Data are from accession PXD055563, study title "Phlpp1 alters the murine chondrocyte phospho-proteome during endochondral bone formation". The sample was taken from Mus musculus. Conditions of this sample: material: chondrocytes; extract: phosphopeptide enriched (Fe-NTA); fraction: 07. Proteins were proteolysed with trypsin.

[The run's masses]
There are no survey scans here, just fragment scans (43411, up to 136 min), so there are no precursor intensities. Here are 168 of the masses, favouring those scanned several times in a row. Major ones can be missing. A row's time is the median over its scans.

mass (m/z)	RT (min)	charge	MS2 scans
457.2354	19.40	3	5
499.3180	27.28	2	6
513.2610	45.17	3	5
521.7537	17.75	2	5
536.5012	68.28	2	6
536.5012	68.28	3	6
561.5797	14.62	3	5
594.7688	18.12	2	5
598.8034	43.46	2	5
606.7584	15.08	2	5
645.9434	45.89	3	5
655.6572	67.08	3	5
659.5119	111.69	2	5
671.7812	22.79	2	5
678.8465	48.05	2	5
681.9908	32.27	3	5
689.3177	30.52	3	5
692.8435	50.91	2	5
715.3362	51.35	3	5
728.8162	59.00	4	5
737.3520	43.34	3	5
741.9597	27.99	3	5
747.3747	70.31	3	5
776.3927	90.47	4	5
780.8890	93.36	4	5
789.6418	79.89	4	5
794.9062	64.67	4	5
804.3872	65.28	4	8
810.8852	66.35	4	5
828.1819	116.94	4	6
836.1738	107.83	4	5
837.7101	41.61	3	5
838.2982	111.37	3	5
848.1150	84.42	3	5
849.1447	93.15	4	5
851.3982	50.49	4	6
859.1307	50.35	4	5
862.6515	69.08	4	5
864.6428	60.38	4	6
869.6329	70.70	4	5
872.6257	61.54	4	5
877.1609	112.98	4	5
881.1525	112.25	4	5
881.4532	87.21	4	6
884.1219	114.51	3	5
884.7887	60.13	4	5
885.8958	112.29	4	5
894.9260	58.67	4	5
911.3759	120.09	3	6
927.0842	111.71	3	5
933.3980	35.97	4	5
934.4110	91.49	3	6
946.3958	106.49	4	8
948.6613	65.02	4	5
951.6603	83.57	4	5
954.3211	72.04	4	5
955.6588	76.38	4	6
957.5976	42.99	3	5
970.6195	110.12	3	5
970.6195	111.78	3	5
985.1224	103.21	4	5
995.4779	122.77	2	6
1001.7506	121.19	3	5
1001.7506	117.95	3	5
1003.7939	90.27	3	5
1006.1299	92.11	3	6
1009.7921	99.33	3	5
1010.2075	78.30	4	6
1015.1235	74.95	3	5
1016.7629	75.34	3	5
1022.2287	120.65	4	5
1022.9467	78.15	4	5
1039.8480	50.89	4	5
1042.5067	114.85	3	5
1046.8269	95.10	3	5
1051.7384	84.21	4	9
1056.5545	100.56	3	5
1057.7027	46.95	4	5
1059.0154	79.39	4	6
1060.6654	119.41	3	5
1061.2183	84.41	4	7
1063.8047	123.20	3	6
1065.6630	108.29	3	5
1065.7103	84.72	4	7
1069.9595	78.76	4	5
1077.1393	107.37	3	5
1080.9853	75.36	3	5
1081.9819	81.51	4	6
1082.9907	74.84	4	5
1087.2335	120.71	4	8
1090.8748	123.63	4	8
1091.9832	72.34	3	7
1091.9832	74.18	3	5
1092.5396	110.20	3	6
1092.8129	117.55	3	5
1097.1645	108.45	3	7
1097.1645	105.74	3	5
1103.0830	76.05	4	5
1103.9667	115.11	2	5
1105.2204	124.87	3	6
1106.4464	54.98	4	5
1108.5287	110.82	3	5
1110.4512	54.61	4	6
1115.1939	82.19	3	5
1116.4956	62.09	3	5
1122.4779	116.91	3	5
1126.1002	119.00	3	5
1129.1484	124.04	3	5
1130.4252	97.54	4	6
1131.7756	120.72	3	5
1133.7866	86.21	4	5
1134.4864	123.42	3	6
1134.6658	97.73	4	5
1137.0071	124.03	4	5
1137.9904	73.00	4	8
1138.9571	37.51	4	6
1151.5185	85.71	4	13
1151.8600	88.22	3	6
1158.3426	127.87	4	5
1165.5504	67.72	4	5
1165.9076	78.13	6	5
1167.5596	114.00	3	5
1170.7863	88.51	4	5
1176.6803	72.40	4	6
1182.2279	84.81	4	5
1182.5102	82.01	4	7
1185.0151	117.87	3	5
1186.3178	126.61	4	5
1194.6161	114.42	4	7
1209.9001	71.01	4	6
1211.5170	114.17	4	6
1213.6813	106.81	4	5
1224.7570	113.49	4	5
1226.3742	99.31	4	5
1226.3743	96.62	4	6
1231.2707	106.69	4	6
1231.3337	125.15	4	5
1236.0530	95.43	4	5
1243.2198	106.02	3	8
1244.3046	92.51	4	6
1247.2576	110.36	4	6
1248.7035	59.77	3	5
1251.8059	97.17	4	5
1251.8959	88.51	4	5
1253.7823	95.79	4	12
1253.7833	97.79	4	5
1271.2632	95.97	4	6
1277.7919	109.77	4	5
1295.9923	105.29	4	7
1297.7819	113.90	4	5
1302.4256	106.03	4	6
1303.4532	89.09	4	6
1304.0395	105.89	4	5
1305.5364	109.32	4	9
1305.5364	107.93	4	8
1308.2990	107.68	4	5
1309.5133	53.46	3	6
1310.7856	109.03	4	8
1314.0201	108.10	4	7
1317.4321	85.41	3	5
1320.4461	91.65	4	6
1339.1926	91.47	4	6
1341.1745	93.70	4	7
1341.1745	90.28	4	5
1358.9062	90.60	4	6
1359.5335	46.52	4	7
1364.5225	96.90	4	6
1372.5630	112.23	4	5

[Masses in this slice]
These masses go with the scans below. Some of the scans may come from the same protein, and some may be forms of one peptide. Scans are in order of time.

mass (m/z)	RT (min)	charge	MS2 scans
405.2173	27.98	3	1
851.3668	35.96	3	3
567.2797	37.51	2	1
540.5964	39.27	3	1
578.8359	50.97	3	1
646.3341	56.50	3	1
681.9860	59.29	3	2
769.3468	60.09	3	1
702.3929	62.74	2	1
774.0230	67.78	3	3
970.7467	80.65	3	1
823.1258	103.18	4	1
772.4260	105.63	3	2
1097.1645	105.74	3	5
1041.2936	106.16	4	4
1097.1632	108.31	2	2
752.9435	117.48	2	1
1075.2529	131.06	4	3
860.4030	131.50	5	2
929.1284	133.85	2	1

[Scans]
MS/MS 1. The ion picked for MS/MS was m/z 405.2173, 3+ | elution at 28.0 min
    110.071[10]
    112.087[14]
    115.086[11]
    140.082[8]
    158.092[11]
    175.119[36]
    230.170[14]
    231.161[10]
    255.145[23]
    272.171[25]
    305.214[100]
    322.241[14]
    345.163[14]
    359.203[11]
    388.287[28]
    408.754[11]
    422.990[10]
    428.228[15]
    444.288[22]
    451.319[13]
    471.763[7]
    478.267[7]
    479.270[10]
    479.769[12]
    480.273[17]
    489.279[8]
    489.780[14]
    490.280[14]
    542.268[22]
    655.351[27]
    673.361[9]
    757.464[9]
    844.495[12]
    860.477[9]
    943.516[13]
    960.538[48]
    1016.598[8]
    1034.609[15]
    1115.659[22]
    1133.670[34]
Identified fragments: 305.214 (tag ion); 175.119 (y1); 655.351 (y6-H3PO4); 272.171 (y2); 255.145 (y2-NH3); 542.268 (y5-H3PO4); 428.228 (b4++); 112.087 (imm R-NH3); 844.495 (b5-H3PO4); 158.092 (y1-NH3); 359.203 (y3); 231.161 (b1++); 757.464 (b4-H3PO4)
Peptide: (tmtpro)-RLNS(ph)SPR (prob. 55%); or (tmtpro)-RLNSS(ph)PR (prob. 45%)
Source protein: Ribosomal protein S6 kinase beta-2 (Rps6kb2, Q9Z1M4)

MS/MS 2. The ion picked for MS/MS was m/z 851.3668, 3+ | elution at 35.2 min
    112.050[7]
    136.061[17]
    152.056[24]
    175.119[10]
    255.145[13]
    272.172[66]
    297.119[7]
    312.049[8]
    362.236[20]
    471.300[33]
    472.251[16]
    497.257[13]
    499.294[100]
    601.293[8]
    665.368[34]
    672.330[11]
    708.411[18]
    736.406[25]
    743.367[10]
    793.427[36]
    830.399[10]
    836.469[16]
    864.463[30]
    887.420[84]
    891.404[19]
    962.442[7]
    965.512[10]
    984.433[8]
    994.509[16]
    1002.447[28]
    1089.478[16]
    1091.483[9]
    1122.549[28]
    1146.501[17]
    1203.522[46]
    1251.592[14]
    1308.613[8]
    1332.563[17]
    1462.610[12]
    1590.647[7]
Identified fragments: 499.294 (b2); 887.420 (y9); 272.172 (y2); 1203.522 (y13); 793.427 (b6-H3PO4); 665.368 (b4-H3PO4); 471.300 (a2); 864.463 (b7-H3PO4); 1122.549 (b9-H3PO4); 1002.447 (y10); 736.406 (b5-H3PO4); 362.236 (b1); 891.404 (b6); 1332.563 (y14); 1146.501 (y12); 472.251 (y4); 1089.478 (y11); 1251.592 (b10-H3PO4); 255.145 (y2-NH3); 497.257 (b8-H3PO4++); 672.330 (y6); 830.399 (y8); 743.367 (y7); 175.119 (y1); 1091.483 (b8); 601.293 (y5); 1308.613 (b11-H3PO4); 984.433 (y10-H2O); 962.442 (b7); 1590.647 (y16)
Peptide: (tmtpro)-GHPS(ph)AGAEEEGGSDGSAAEAEPR (prob. 99%)
Source protein: Eukaryotic translation initiation factor 3 subunit B (Eif3b, Q8JZQ9)

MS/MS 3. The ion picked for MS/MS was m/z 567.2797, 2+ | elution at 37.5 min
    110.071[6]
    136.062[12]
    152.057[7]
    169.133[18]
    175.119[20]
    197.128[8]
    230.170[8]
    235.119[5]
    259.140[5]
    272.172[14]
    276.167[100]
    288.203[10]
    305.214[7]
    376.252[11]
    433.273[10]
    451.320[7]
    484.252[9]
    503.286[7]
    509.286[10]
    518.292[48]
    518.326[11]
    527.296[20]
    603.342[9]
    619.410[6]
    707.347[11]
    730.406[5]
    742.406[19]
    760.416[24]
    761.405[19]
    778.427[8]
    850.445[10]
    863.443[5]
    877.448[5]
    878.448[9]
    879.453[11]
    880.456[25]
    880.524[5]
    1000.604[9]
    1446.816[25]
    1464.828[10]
Identified fragments: 276.167 (y2); 518.292 (p-H3PO4++); 760.416 (b5-H3PO4); 175.119 (y1); 376.252 (b1); 305.214 (tag ion); 259.140 (y2-NH3)
Peptide: (tmtpro)-AS(ph)SLDTR (prob. 25%); or (tmtpro)-ASS(ph)LDTR (prob. 20%)
Source protein: Voltage-dependent calcium channel beta subunit-associated regulatory protein (Cbarp, Q66L44), if the peptide is right

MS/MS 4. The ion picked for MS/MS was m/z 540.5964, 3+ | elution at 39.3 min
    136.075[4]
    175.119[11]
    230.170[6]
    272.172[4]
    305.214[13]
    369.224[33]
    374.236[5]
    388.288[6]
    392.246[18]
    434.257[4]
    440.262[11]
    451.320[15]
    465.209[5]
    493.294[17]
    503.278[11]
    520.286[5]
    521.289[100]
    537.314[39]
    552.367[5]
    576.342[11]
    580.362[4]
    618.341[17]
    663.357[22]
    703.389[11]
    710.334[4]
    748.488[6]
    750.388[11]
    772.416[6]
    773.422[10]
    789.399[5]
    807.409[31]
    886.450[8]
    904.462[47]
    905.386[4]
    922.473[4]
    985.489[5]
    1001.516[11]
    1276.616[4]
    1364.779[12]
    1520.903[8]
Identified fragments: 521.289 (b2); 904.462 (y10-H3PO4); 537.314 (y5); 369.224 (y3); 807.409 (y9-H3PO4); 663.357 (y7-H3PO4); 392.246 (b1); 493.294 (a2); 618.341 (b3); 305.214 (tag ion); 503.278 (b2-H2O); 1001.516 (y11-H3PO4); 175.119 (y1); 750.388 (y8-H3PO4); 440.262 (y4); 772.416 (b5); 520.286 (y5-NH3); 985.489 (b8-H3PO4); 272.172 (y2); 905.386 (y9)
Peptide: (tmtpro)-SEPPGSGS(ph)PAPPR (prob. 98%)
Source protein: G patch domain-containing protein 8 (Gpatch8, A2A6A1)

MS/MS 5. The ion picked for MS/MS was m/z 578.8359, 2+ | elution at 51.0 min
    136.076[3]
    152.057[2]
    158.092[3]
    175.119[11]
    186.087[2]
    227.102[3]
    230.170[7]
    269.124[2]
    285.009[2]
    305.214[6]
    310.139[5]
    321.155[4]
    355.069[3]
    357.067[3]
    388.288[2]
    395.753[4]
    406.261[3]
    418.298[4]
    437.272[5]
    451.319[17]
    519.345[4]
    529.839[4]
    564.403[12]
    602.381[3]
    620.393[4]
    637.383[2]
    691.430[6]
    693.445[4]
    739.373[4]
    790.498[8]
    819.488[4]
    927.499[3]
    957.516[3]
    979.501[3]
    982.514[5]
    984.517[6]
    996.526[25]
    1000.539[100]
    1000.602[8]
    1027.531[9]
Identified fragments: 175.119 (y1); 691.430 (b4); 305.214 (tag ion); 819.488 (b5); 321.155 (y2-NH3); 620.393 (b3); 519.345 (b2); 739.373 (y6); 418.298 (b1); 136.076 (imm Y); 158.092 (y1-NH3); 602.381 (b3-H2O)
Peptide: (tmtpro)-LTTAQYR (prob. 99%)
Source protein: Isoform 2 of Prolyl 4-hydroxylase subunit alpha-1 (P4ha1, Q60715-2) (or a close relative)

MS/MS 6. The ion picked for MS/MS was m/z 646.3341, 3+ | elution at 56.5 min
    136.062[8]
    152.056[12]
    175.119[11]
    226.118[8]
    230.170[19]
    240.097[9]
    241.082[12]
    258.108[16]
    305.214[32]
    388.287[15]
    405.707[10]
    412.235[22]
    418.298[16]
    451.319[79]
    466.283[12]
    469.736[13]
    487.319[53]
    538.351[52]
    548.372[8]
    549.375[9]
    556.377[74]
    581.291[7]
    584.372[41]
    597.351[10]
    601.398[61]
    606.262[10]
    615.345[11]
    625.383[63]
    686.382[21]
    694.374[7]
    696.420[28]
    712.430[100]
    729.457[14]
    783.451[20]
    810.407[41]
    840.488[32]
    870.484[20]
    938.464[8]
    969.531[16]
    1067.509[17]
Identified fragments: 712.430 (b4-H3PO4); 451.319 (y1); 625.383 (y3); 487.319 (b2-H3PO4); 538.351 (y2); 810.407 (b4); 584.372 (b3-H3PO4); 305.214 (tag ion); 840.488 (b5-H3PO4); 696.420 (y4); 783.451 (y5); 870.484 (y6); 1067.509 (b6); 969.531 (b6-H3PO4); 418.298 (b1); 258.108 (internal-QE); 240.097 (internal-QE-H2O); 938.464 (b5); 226.118 (internal-PQ)
Peptide: (tmtpro)-LS(ph)PQQESSASSK(tmtpro) (prob. 99%)
Source protein: Zinc finger protein 40 (Hivep1, Q03172)

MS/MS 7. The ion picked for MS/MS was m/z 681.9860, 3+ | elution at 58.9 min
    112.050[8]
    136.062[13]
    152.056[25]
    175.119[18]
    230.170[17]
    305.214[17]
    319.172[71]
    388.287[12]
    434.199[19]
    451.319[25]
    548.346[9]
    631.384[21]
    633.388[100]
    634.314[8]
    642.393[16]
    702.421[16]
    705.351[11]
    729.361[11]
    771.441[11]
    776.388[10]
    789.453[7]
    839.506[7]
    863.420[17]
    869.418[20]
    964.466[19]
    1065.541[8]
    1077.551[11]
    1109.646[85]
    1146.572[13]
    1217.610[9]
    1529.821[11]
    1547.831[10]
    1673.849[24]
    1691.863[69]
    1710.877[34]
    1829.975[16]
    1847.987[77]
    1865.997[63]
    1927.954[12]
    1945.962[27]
Identified fragments: 319.172 (y3); 631.384 (b3-H3PO4); 869.418 (b5-H3PO4); 964.466 (y10); 434.199 (y4); 175.119 (y1); 863.420 (y9); 305.214 (tag ion); 702.421 (b4-H3PO4); 1146.572 (y12-H3PO4); 729.361 (b3); 1077.551 (y11); 705.351 (y7); 776.388 (y8); 548.346 (b2); 1217.610 (y13-H3PO4); 634.314 (y6)
Peptide: (tmtpro)-SRT(ph)AS(ph)LTSAASIDGSR (prob. 80%); or (tmtpro)-S(ph)RTAS(ph)LTSAASIDGSR (prob. 15%)
Source protein: Protein NDRG2 (Ndrg2, Q9QYG0)

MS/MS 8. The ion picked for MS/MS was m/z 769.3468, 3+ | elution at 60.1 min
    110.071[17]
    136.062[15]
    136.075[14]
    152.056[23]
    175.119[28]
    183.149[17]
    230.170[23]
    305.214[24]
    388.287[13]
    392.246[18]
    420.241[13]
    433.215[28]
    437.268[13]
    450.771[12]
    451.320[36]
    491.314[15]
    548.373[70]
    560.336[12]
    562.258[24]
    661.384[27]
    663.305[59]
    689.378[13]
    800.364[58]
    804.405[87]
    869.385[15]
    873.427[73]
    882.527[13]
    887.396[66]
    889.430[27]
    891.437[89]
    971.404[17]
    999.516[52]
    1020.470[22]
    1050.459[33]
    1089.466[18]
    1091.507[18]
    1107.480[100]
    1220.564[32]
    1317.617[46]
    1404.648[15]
Identified fragments: 1107.480 (y10); 891.437 (b6-H3PO4); 804.405 (b5-H3PO4); 887.396 (y8); 663.305 (y6); 800.364 (y7); 1317.617 (y12); 1050.459 (y9); 1220.564 (y11); 433.215 (y4); 175.119 (y1); 305.214 (tag ion); 562.258 (y5); 1089.466 (y10-H2O); 392.246 (b1); 110.071 (imm H); 971.404 (b6-H2O); 1404.648 (y13); 869.385 (y8-H2O); 491.314 (b2); 136.075 (imm Y); 689.378 (b4-H3PO4); 560.336 (b3-H3PO4)
Peptide: (tmtpro)-SVS(ph)EDSPLGYSHTEGNSR (prob. 99%)
Source protein: Probable ubiquitin carboxyl-terminal hydrolase MINDY-4 (Mindy4, Q3UQI9)

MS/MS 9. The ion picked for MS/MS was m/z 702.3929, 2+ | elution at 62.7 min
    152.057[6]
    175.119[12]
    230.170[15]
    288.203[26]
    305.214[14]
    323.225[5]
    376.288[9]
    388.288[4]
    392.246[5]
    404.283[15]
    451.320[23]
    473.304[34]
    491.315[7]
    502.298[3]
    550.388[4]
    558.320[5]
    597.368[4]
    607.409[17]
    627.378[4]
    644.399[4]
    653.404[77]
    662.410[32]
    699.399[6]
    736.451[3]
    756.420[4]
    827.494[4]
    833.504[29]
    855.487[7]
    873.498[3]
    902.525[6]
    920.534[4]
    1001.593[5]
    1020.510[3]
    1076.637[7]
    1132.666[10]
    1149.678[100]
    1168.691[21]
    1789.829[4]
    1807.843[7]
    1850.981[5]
Identified fragments: 653.404 (p-H3PO4++); 473.304 (b2-H3PO4); 833.504 (y5); 451.320 (y1); 607.409 (y3); 404.283 (b1); 305.214 (tag ion); 376.288 (a1); 855.487 (b6-H3PO4); 902.525 (y6-H3PO4); 699.399 (b4-H3PO4); 756.420 (b5-H3PO4); 550.388 (y2); 736.451 (y4)
Peptide: (tmtpro)-VS(ph)PEGVK(tmtpro) (prob. 99%)
Source protein: Small ubiquitin-related modifier (Sumo3, G3UZA7)

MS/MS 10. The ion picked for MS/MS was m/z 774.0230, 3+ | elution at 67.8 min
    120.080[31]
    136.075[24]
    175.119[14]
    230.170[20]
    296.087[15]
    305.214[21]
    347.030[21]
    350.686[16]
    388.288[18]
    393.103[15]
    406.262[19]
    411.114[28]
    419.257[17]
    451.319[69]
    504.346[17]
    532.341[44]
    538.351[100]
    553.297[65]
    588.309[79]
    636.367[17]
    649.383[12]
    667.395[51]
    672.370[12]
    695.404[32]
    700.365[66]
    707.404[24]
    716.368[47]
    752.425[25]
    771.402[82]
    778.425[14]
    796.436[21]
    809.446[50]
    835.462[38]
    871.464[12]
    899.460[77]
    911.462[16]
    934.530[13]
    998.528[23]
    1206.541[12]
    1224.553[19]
Identified fragments: 538.351 (y2); 771.402 (b4); 899.460 (b5); 451.319 (y1); 700.365 (b3); 553.297 (b2); 667.395 (y3); 835.462 (b5-CH4SO); 120.080 (imm F); 707.404 (b4-CH4SO); 998.528 (b6); 796.436 (y4); 305.214 (tag ion); 406.262 (b1); 1224.553 (y8-H3PO4); 636.367 (b3-CH4SO); 911.462 (y5); 778.425 (y4-H2O); 934.530 (b6-CH4SO); 672.370 (a3); 649.383 (y3-H2O); 871.464 (a5)
Peptide: (tmtpro)-TM(ox)FAQVES(ph)DDEESK(tmtpro) (prob. 99%)
Source protein: WD repeat-containing protein 70 (Wdr70, Q3TWF6)

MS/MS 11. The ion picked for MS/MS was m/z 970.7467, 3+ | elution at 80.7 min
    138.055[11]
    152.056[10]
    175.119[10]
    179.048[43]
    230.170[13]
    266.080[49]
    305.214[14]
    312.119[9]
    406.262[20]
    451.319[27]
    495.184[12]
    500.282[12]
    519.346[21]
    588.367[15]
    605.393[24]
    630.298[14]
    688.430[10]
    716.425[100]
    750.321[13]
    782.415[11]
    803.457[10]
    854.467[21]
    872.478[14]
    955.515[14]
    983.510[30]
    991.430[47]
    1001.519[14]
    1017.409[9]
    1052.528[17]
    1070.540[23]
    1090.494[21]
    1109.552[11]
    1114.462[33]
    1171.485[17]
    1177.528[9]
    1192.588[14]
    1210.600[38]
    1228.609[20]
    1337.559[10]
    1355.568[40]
Identified fragments: 716.425 (b4-H3PO4); 266.080 (y2); 179.048 (y1); 1355.568 (y13); 1114.462 (y10); 519.346 (b2); 406.262 (b1); 1171.485 (y11); 588.367 (b3-H3PO4); 305.214 (tag ion); 1337.559 (y13-H2O); 803.457 (b5-H3PO4); 1017.409 (y9)
Peptide: (tmtpro)-TLS(ph)QSS(ph)ESGTLPSGPPGHTMEVSC(cam) (prob. 35%); or (tmtpro)-TLS(ph)QSSES(ph)GTLPSGPPGHTMEVSC(cam) (prob. 25%); or (tmtpro)-TLS(ph)QSSESGT(ph)LPSGPPGHTMEVSC(cam) (prob. 10%)
Source protein: Protein NDRG2 (Ndrg2, Q9QYG0), if the peptide is right

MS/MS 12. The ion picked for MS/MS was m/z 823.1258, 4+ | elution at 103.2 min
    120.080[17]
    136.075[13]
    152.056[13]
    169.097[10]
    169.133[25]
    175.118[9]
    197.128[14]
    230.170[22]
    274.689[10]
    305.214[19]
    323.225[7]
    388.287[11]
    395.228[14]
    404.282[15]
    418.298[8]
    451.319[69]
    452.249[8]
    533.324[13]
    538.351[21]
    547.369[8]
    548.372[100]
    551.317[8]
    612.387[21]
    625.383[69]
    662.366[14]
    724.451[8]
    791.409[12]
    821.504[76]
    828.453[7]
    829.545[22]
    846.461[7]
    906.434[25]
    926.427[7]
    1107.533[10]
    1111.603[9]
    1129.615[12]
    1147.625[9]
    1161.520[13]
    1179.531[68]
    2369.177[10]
Identified fragments: 821.504 (y5); 451.319 (y1); 625.383 (y3); 1179.531 (b8); 906.434 (b5); 169.133 (internal-PV-CO); 538.351 (y2); 305.214 (tag ion); 120.080 (imm F); 404.282 (b1); 197.128 (internal-PV); 662.366 (b3); 533.324 (b2); 1161.520 (b8-H2O); 791.409 (b4); 724.451 (y4)
Peptide: (tmtpro)-VEEEDTGDPFGFDSDDES(ph)LPVSSK(tmtpro) (prob. 45%); or (tmtpro)-VEEEDTGDPFGFDS(ph)DDESLPVSSK(tmtpro) (prob. 40%)
Source protein: Wings apart-like protein homolog (Wapl, B7ZP47)

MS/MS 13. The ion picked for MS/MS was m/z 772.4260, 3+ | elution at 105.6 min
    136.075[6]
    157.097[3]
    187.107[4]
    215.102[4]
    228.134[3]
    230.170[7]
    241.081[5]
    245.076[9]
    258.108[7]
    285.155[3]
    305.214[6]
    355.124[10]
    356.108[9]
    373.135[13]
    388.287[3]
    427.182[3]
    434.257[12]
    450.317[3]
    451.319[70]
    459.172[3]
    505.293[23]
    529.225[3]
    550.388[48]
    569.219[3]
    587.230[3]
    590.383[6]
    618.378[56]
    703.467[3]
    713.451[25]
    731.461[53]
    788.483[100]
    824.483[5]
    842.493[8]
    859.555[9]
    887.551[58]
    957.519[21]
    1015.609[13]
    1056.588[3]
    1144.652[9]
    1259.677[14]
Identified fragments: 788.483 (b5); 451.319 (y1); 887.551 (b6); 618.378 (b3); 731.461 (b4); 550.388 (y2); 713.451 (y3); 505.293 (b2); 957.519 (y5); 1259.677 (b9); 1015.609 (b7); 373.135 (internal-QED); 434.257 (b1); 355.124 (internal-QED-H2O); 859.555 (a6); 245.076 (internal-ED); 1144.652 (b8); 842.493 (y4); 258.108 (internal-QE); 136.075 (imm Y); 590.383 (a3); 305.214 (tag ion); 824.483 (y4-H2O); 215.102 (internal-DV); 187.107 (internal-DV-CO); 703.467 (a4); 157.097 (internal-GV); 228.134 (internal-VQ); 459.172 (internal-EDVD); 285.155 (internal-GVQ); 1056.588 (y6)
Peptide: (tmtpro)-EALLGVQEDVDEYVK(tmtpro) (prob. 99%)
Source protein: Reticulocalbin-2 (Rcn2, Q8BP92)

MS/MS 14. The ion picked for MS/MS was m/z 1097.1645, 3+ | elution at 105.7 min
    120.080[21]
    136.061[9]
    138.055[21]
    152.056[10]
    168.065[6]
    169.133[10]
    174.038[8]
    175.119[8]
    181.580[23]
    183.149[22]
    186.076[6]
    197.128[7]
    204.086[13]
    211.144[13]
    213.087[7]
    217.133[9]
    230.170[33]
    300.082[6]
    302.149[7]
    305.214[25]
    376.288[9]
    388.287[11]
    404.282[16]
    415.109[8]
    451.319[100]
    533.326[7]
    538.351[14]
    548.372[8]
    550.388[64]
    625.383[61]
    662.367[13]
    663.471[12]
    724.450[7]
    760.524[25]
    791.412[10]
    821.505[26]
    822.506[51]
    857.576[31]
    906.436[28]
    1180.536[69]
Identified fragments: 451.319 (y1); 625.383 (y3); 906.436 (b5); 821.505 (y5); 305.214 (tag ion); 120.080 (imm F); 404.282 (b1); 538.351 (y2); 662.367 (b3); 791.412 (b4); 376.288 (a1); 724.450 (y4); 533.326 (b2); 302.149 (internal-PFG)
Peptide: (tmtpro)-VEEEDT(ph)GDPFGFDSDDESLPVSSK(tmtpro) (prob. 45%); or (tmtpro)-VEEEDTGDPFGFDSDDES(ph)LPVSSK(tmtpro) (prob. 25%); or (tmtpro)-VEEEDTGDPFGFDS(ph)DDESLPVSSK(tmtpro) (prob. 20%)
Source protein: Wings apart-like protein homolog (Wapl, B7ZP47)

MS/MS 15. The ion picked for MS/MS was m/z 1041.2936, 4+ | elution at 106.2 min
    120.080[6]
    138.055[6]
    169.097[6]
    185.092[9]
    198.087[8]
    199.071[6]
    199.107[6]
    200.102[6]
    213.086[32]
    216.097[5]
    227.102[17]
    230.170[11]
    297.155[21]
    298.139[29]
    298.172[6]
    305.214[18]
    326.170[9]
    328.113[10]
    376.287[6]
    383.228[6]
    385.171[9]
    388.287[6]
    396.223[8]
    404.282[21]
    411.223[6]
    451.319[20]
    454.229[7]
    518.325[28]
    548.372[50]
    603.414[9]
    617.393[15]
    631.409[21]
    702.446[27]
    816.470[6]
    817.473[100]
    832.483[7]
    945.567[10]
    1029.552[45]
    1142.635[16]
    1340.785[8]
Identified fragments: 817.473 (b5); 548.372 (y2); 1029.552 (b7); 213.086 (internal-DP); 298.139 (internal-PEA); 518.325 (b2); 702.446 (b4); 297.155 (internal-QPA); 631.409 (b3); 404.282 (b1); 451.319 (y1); 305.214 (tag ion); 227.102 (internal-PE); 1142.635 (b8); 617.393 (y3-H3PO4); 945.567 (y6-H3PO4); 328.113 (internal-DPD); 185.092 (internal-SP); 385.171 (internal-SPEA); 326.170 (internal-PDI); 603.414 (a3); 396.223 (internal-PAQV); 198.087 (internal-QS-H2O); 1340.785 (y10-H3PO4); 454.229 (internal-PDIQ); 832.483 (y5-H3PO4); 200.102 (internal-AQ); 411.223 (internal-PEAI); 199.107 (internal-PE-CO); 169.097 (internal-PA); 376.287 (a1); 216.097 (internal-QS)
Peptide: (tmtpro)-VNIADPDIQSEVSVQSPEAIAQQPAQVLSQS(ph)PK(tmtpro) (prob. 90%)
Source protein: ATP-dependent DNA helicase Q4 (Recql4, Q75NR7)

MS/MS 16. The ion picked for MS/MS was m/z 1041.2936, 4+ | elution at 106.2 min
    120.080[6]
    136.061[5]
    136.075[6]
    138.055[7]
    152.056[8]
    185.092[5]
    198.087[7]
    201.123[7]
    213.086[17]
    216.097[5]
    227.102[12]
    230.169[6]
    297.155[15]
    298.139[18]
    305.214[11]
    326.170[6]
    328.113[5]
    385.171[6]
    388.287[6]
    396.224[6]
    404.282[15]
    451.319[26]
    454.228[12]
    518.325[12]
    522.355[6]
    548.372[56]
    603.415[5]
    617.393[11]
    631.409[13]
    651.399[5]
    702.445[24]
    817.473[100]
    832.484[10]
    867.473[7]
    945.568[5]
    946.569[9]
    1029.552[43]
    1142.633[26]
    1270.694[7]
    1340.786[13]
Same precursor as scan 15 and at about the same time. The peaks in common include scan 15's b2, b3, b4, b5, b7, b8, y1 and y2.
Identified fragments: 817.473 (b5); 548.372 (y2); 1029.552 (b7); 1142.633 (b8); 451.319 (y1); 702.445 (b4); 298.139 (internal-PEA); 213.086 (internal-DP); 297.155 (internal-QPA); 404.282 (b1); 631.409 (b3); 1340.786 (y10-H3PO4); 454.228 (internal-PDIQ); 518.325 (b2); 227.102 (internal-PE); 617.393 (y3-H3PO4); 305.214 (tag ion); 832.484 (y5-H3PO4); 1270.694 (b9); 201.123 (internal-LS); 198.087 (internal-QS-H2O); 385.171 (internal-SPEA); 396.224 (internal-PAQV); 326.170 (internal-PDI); 185.092 (internal-SP); 328.113 (internal-DPD); 603.415 (a3); 216.097 (internal-QS); 945.568 (y6-H3PO4)
Peptide: (tmtpro)-VNIADPDIQSEVSVQSPEAIAQQPAQVLSQS(ph)PK(tmtpro) (prob. 85%)
Source protein: ATP-dependent DNA helicase Q4 (Recql4, Q75NR7)

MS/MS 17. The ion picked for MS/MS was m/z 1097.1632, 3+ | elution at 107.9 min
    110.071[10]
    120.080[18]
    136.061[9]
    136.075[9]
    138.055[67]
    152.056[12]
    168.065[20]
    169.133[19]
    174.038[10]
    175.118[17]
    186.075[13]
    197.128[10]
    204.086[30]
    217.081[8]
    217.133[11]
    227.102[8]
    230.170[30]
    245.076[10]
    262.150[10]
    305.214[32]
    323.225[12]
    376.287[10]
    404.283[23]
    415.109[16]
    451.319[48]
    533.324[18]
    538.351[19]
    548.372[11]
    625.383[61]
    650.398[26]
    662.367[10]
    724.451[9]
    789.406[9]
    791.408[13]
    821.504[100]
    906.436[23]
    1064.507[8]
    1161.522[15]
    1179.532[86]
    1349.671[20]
Identified fragments: 821.504 (y5); 1179.532 (b8); 625.383 (y3); 451.319 (y1); 305.214 (tag ion); 404.283 (b1); 906.436 (b5); 538.351 (y2); 169.133 (internal-PV-CO); 533.324 (b2); 120.080 (imm F); 1161.522 (b8-H2O); 791.408 (b4); 662.367 (b3); 245.076 (internal-ED); 197.128 (internal-PV); 376.287 (a1); 724.451 (y4); 1064.507 (b7); 217.081 (internal-DT)
Peptide: (tmtpro)-VEEEDTGDPFGFDSDDES(ph)LPVSSK(tmtpro) (prob. 55%); or (tmtpro)-VEEEDTGDPFGFDS(ph)DDESLPVSSK(tmtpro) (prob. 40%)
Source protein: Wings apart-like protein homolog (Wapl, B7ZP47)

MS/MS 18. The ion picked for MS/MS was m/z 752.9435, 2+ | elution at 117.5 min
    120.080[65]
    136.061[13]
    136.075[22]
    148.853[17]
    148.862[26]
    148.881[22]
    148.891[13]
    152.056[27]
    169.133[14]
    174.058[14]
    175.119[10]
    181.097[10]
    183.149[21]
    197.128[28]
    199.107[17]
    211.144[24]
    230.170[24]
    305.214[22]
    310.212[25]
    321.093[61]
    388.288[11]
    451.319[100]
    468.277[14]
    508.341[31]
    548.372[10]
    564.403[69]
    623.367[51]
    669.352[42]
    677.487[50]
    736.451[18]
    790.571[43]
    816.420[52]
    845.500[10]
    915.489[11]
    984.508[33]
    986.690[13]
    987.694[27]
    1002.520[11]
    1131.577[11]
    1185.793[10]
Identified fragments: 451.319 (y1); 564.403 (y2); 321.093 (b2); 677.487 (y3); 790.571 (y4); 310.212 (internal-PVI); 305.214 (tag ion); 174.058 (b1); 986.690 (y6)
Peptide: (ac)-MM(ox)PTPVILLK(tmtpro) (prob. 95%)
Source protein: T-complex protein 1 subunit eta (Cct7, P80313)

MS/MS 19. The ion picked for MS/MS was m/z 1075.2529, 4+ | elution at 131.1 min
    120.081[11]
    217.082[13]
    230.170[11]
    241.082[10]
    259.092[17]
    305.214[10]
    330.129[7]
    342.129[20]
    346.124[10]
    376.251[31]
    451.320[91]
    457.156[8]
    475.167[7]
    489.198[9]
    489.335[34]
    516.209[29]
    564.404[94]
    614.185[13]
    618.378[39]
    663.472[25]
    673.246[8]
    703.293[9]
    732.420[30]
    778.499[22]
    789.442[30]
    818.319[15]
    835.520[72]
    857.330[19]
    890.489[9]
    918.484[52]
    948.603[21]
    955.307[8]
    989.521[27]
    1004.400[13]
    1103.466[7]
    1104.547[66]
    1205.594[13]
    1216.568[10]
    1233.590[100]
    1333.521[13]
Identified fragments: 1233.590 (b9); 564.404 (y2); 451.320 (y1); 835.520 (y5); 1104.547 (b8); 918.484 (b6); 618.378 (b3); 489.335 (b2); 376.251 (b1); 732.420 (b4); 789.442 (b5); 989.521 (b7); 663.472 (y3); 778.499 (y4); 948.603 (y6); 342.129 (internal-DEP); 259.092 (internal-EE); 614.185 (internal-PS(ph)FSD); 1205.594 (a9); 217.082 (internal-SE); 120.081 (imm F); 346.124 (internal-SEE); 241.082 (internal-EE-H2O); 305.214 (tag ion); 1216.568 (b9-NH3); 890.489 (a6); 489.198 (internal-PEDF); 703.293 (internal-PEDFVD); 457.156 (internal-DPED); 475.167 (internal-SEEE); 330.129 (internal-VDD)
Peptide: (tmtpro)-ALENGEADEPS(ph)FSDPEDFVDDVSEEELLGDVLK(tmtpro) (prob. 35%); or (tmtpro)-ALENGEADEPSFS(ph)DPEDFVDDVSEEELLGDVLK(tmtpro) (prob. 30%); or (tmtpro)-ALENGEADEPSFSDPEDFVDDVS(ph)EEELLGDVLK(tmtpro) (prob. 25%)
Source protein: Eukaryotic translation initiation factor 3 subunit B (Eif3b, Q8JZQ9)

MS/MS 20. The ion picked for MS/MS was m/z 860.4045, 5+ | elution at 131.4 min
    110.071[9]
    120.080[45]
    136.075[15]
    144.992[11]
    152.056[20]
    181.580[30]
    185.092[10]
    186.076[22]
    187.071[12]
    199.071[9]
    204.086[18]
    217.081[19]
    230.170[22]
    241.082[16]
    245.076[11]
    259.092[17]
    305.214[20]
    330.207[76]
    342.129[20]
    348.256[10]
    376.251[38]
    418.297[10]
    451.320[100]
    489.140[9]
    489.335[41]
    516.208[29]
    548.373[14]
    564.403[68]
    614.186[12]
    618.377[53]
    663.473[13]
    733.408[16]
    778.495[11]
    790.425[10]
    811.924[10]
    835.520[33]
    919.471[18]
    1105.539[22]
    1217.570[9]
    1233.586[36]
Identified fragments: 451.320 (y1); 564.403 (y2); 618.377 (b3); 120.080 (imm F); 489.335 (b2); 376.251 (b1); 1233.586 (b9); 835.520 (y5); 305.214 (tag ion); 342.129 (internal-DEP); 217.081 (internal-SE); 259.092 (internal-EE); 241.082 (internal-EE-H2O); 663.473 (y3); 614.186 (internal-PS(ph)FSD); 187.071 (internal-GE); 245.076 (internal-DE); 778.495 (y4); 348.256 (a1); 199.071 (internal-SE-H2O)
Peptide: (tmtpro)-ALENGEADEPS(ph)FSDPEDFVDDVSEEELLGDVLK(tmtpro) (prob. 30%); or (tmtpro)-ALENGEADEPSFS(ph)DPEDFVDDVSEEELLGDVLK(tmtpro) (prob. 30%); or (tmtpro)-ALENGEADEPSFSDPEDFVDDVS(ph)EEELLGDVLK(tmtpro) (prob. 30%)
Source protein: Eukaryotic translation initiation factor 3 subunit B (Eif3b, Q8JZQ9)

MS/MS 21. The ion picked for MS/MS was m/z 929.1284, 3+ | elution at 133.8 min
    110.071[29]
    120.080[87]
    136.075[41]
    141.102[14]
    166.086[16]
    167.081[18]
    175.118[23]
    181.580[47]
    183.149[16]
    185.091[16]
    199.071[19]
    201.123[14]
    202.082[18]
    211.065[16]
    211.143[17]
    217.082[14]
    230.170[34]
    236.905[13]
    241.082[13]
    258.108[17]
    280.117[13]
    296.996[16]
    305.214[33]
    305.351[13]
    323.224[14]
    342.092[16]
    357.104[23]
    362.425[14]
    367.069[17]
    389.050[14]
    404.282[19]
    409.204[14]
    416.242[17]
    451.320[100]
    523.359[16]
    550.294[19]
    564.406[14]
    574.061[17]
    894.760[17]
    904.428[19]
Identified fragments: none made
Peptide: unassigned

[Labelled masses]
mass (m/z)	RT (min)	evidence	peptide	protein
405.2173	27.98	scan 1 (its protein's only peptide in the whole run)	(tmtpro)-RLNS(ph)SPR (site uncertain)	Rps6kb2 (rests on one peptide)
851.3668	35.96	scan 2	(tmtpro)-GHPS(ph)AGAEEEGGSDGSAAEAEPR	Eif3b
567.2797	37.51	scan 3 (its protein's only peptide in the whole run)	(tmtpro)-AS(ph)SLDTR (only a guess)	Cbarp, if the peptide is right (rests on one peptide)
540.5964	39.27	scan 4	(tmtpro)-SEPPGSGS(ph)PAPPR	Gpatch8
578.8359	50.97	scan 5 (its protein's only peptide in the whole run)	(tmtpro)-LTTAQYR	P4ha1 (or a close relative) (rests on one peptide)
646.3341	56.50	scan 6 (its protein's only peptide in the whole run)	(tmtpro)-LS(ph)PQQESSASSK(tmtpro)	Hivep1 (rests on one peptide)
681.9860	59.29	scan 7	(tmtpro)-SRT(ph)AS(ph)LTSAASIDGSR (site uncertain)	Ndrg2
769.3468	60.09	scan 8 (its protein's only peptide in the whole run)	(tmtpro)-SVS(ph)EDSPLGYSHTEGNSR	Mindy4 (rests on one peptide)
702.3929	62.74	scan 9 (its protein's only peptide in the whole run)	(tmtpro)-VS(ph)PEGVK(tmtpro)	Sumo3 (rests on one peptide)
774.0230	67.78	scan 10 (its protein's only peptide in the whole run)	(tmtpro)-TM(ox)FAQVES(ph)DDEESK(tmtpro)	Wdr70 (rests on one peptide)
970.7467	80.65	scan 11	(tmtpro)-TLS(ph)QSS(ph)ESGTLPSGPPGHTMEVSC(cam) (only a guess)	Ndrg2, if the peptide is right
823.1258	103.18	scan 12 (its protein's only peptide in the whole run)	(tmtpro)-VEEEDTGDPFGFDSDDES(ph)LPVSSK(tmtpro) (site uncertain)	Wapl (rests on one peptide)
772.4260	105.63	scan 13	(tmtpro)-EALLGVQEDVDEYVK(tmtpro)	Rcn2
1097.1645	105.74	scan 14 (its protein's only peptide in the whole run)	(tmtpro)-VEEEDT(ph)GDPFGFDSDDESLPVSSK(tmtpro) (site uncertain)	Wapl (rests on one peptide)
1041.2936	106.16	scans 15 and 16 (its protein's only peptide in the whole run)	(tmtpro)-VNIADPDIQSEVSVQSPEAIAQQPAQVLSQS(ph)PK(tmtpro)	Recql4 (rests on one peptide)
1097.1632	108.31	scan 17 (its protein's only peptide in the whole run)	(tmtpro)-VEEEDTGDPFGFDSDDES(ph)LPVSSK(tmtpro) (site uncertain)	Wapl (rests on one peptide)
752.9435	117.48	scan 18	(ac)-MM(ox)PTPVILLK(tmtpro)	Cct7
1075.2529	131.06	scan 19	(tmtpro)-ALENGEADEPS(ph)FSDPEDFVDDVSEEELLGDVLK(tmtpro) (site uncertain)	Eif3b
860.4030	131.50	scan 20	(tmtpro)-ALENGEADEPS(ph)FSDPEDFVDDVSEEELLGDVLK(tmtpro) (site uncertain)	Eif3b
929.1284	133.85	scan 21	unknown	-

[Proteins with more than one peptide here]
- Scans 2, 19 and 20: 2 peptides of Eukaryotic translation initiation factor 3 subunit B (Eif3b, Q8JZQ9). These scans cover residues 108-163 of its 803 residues.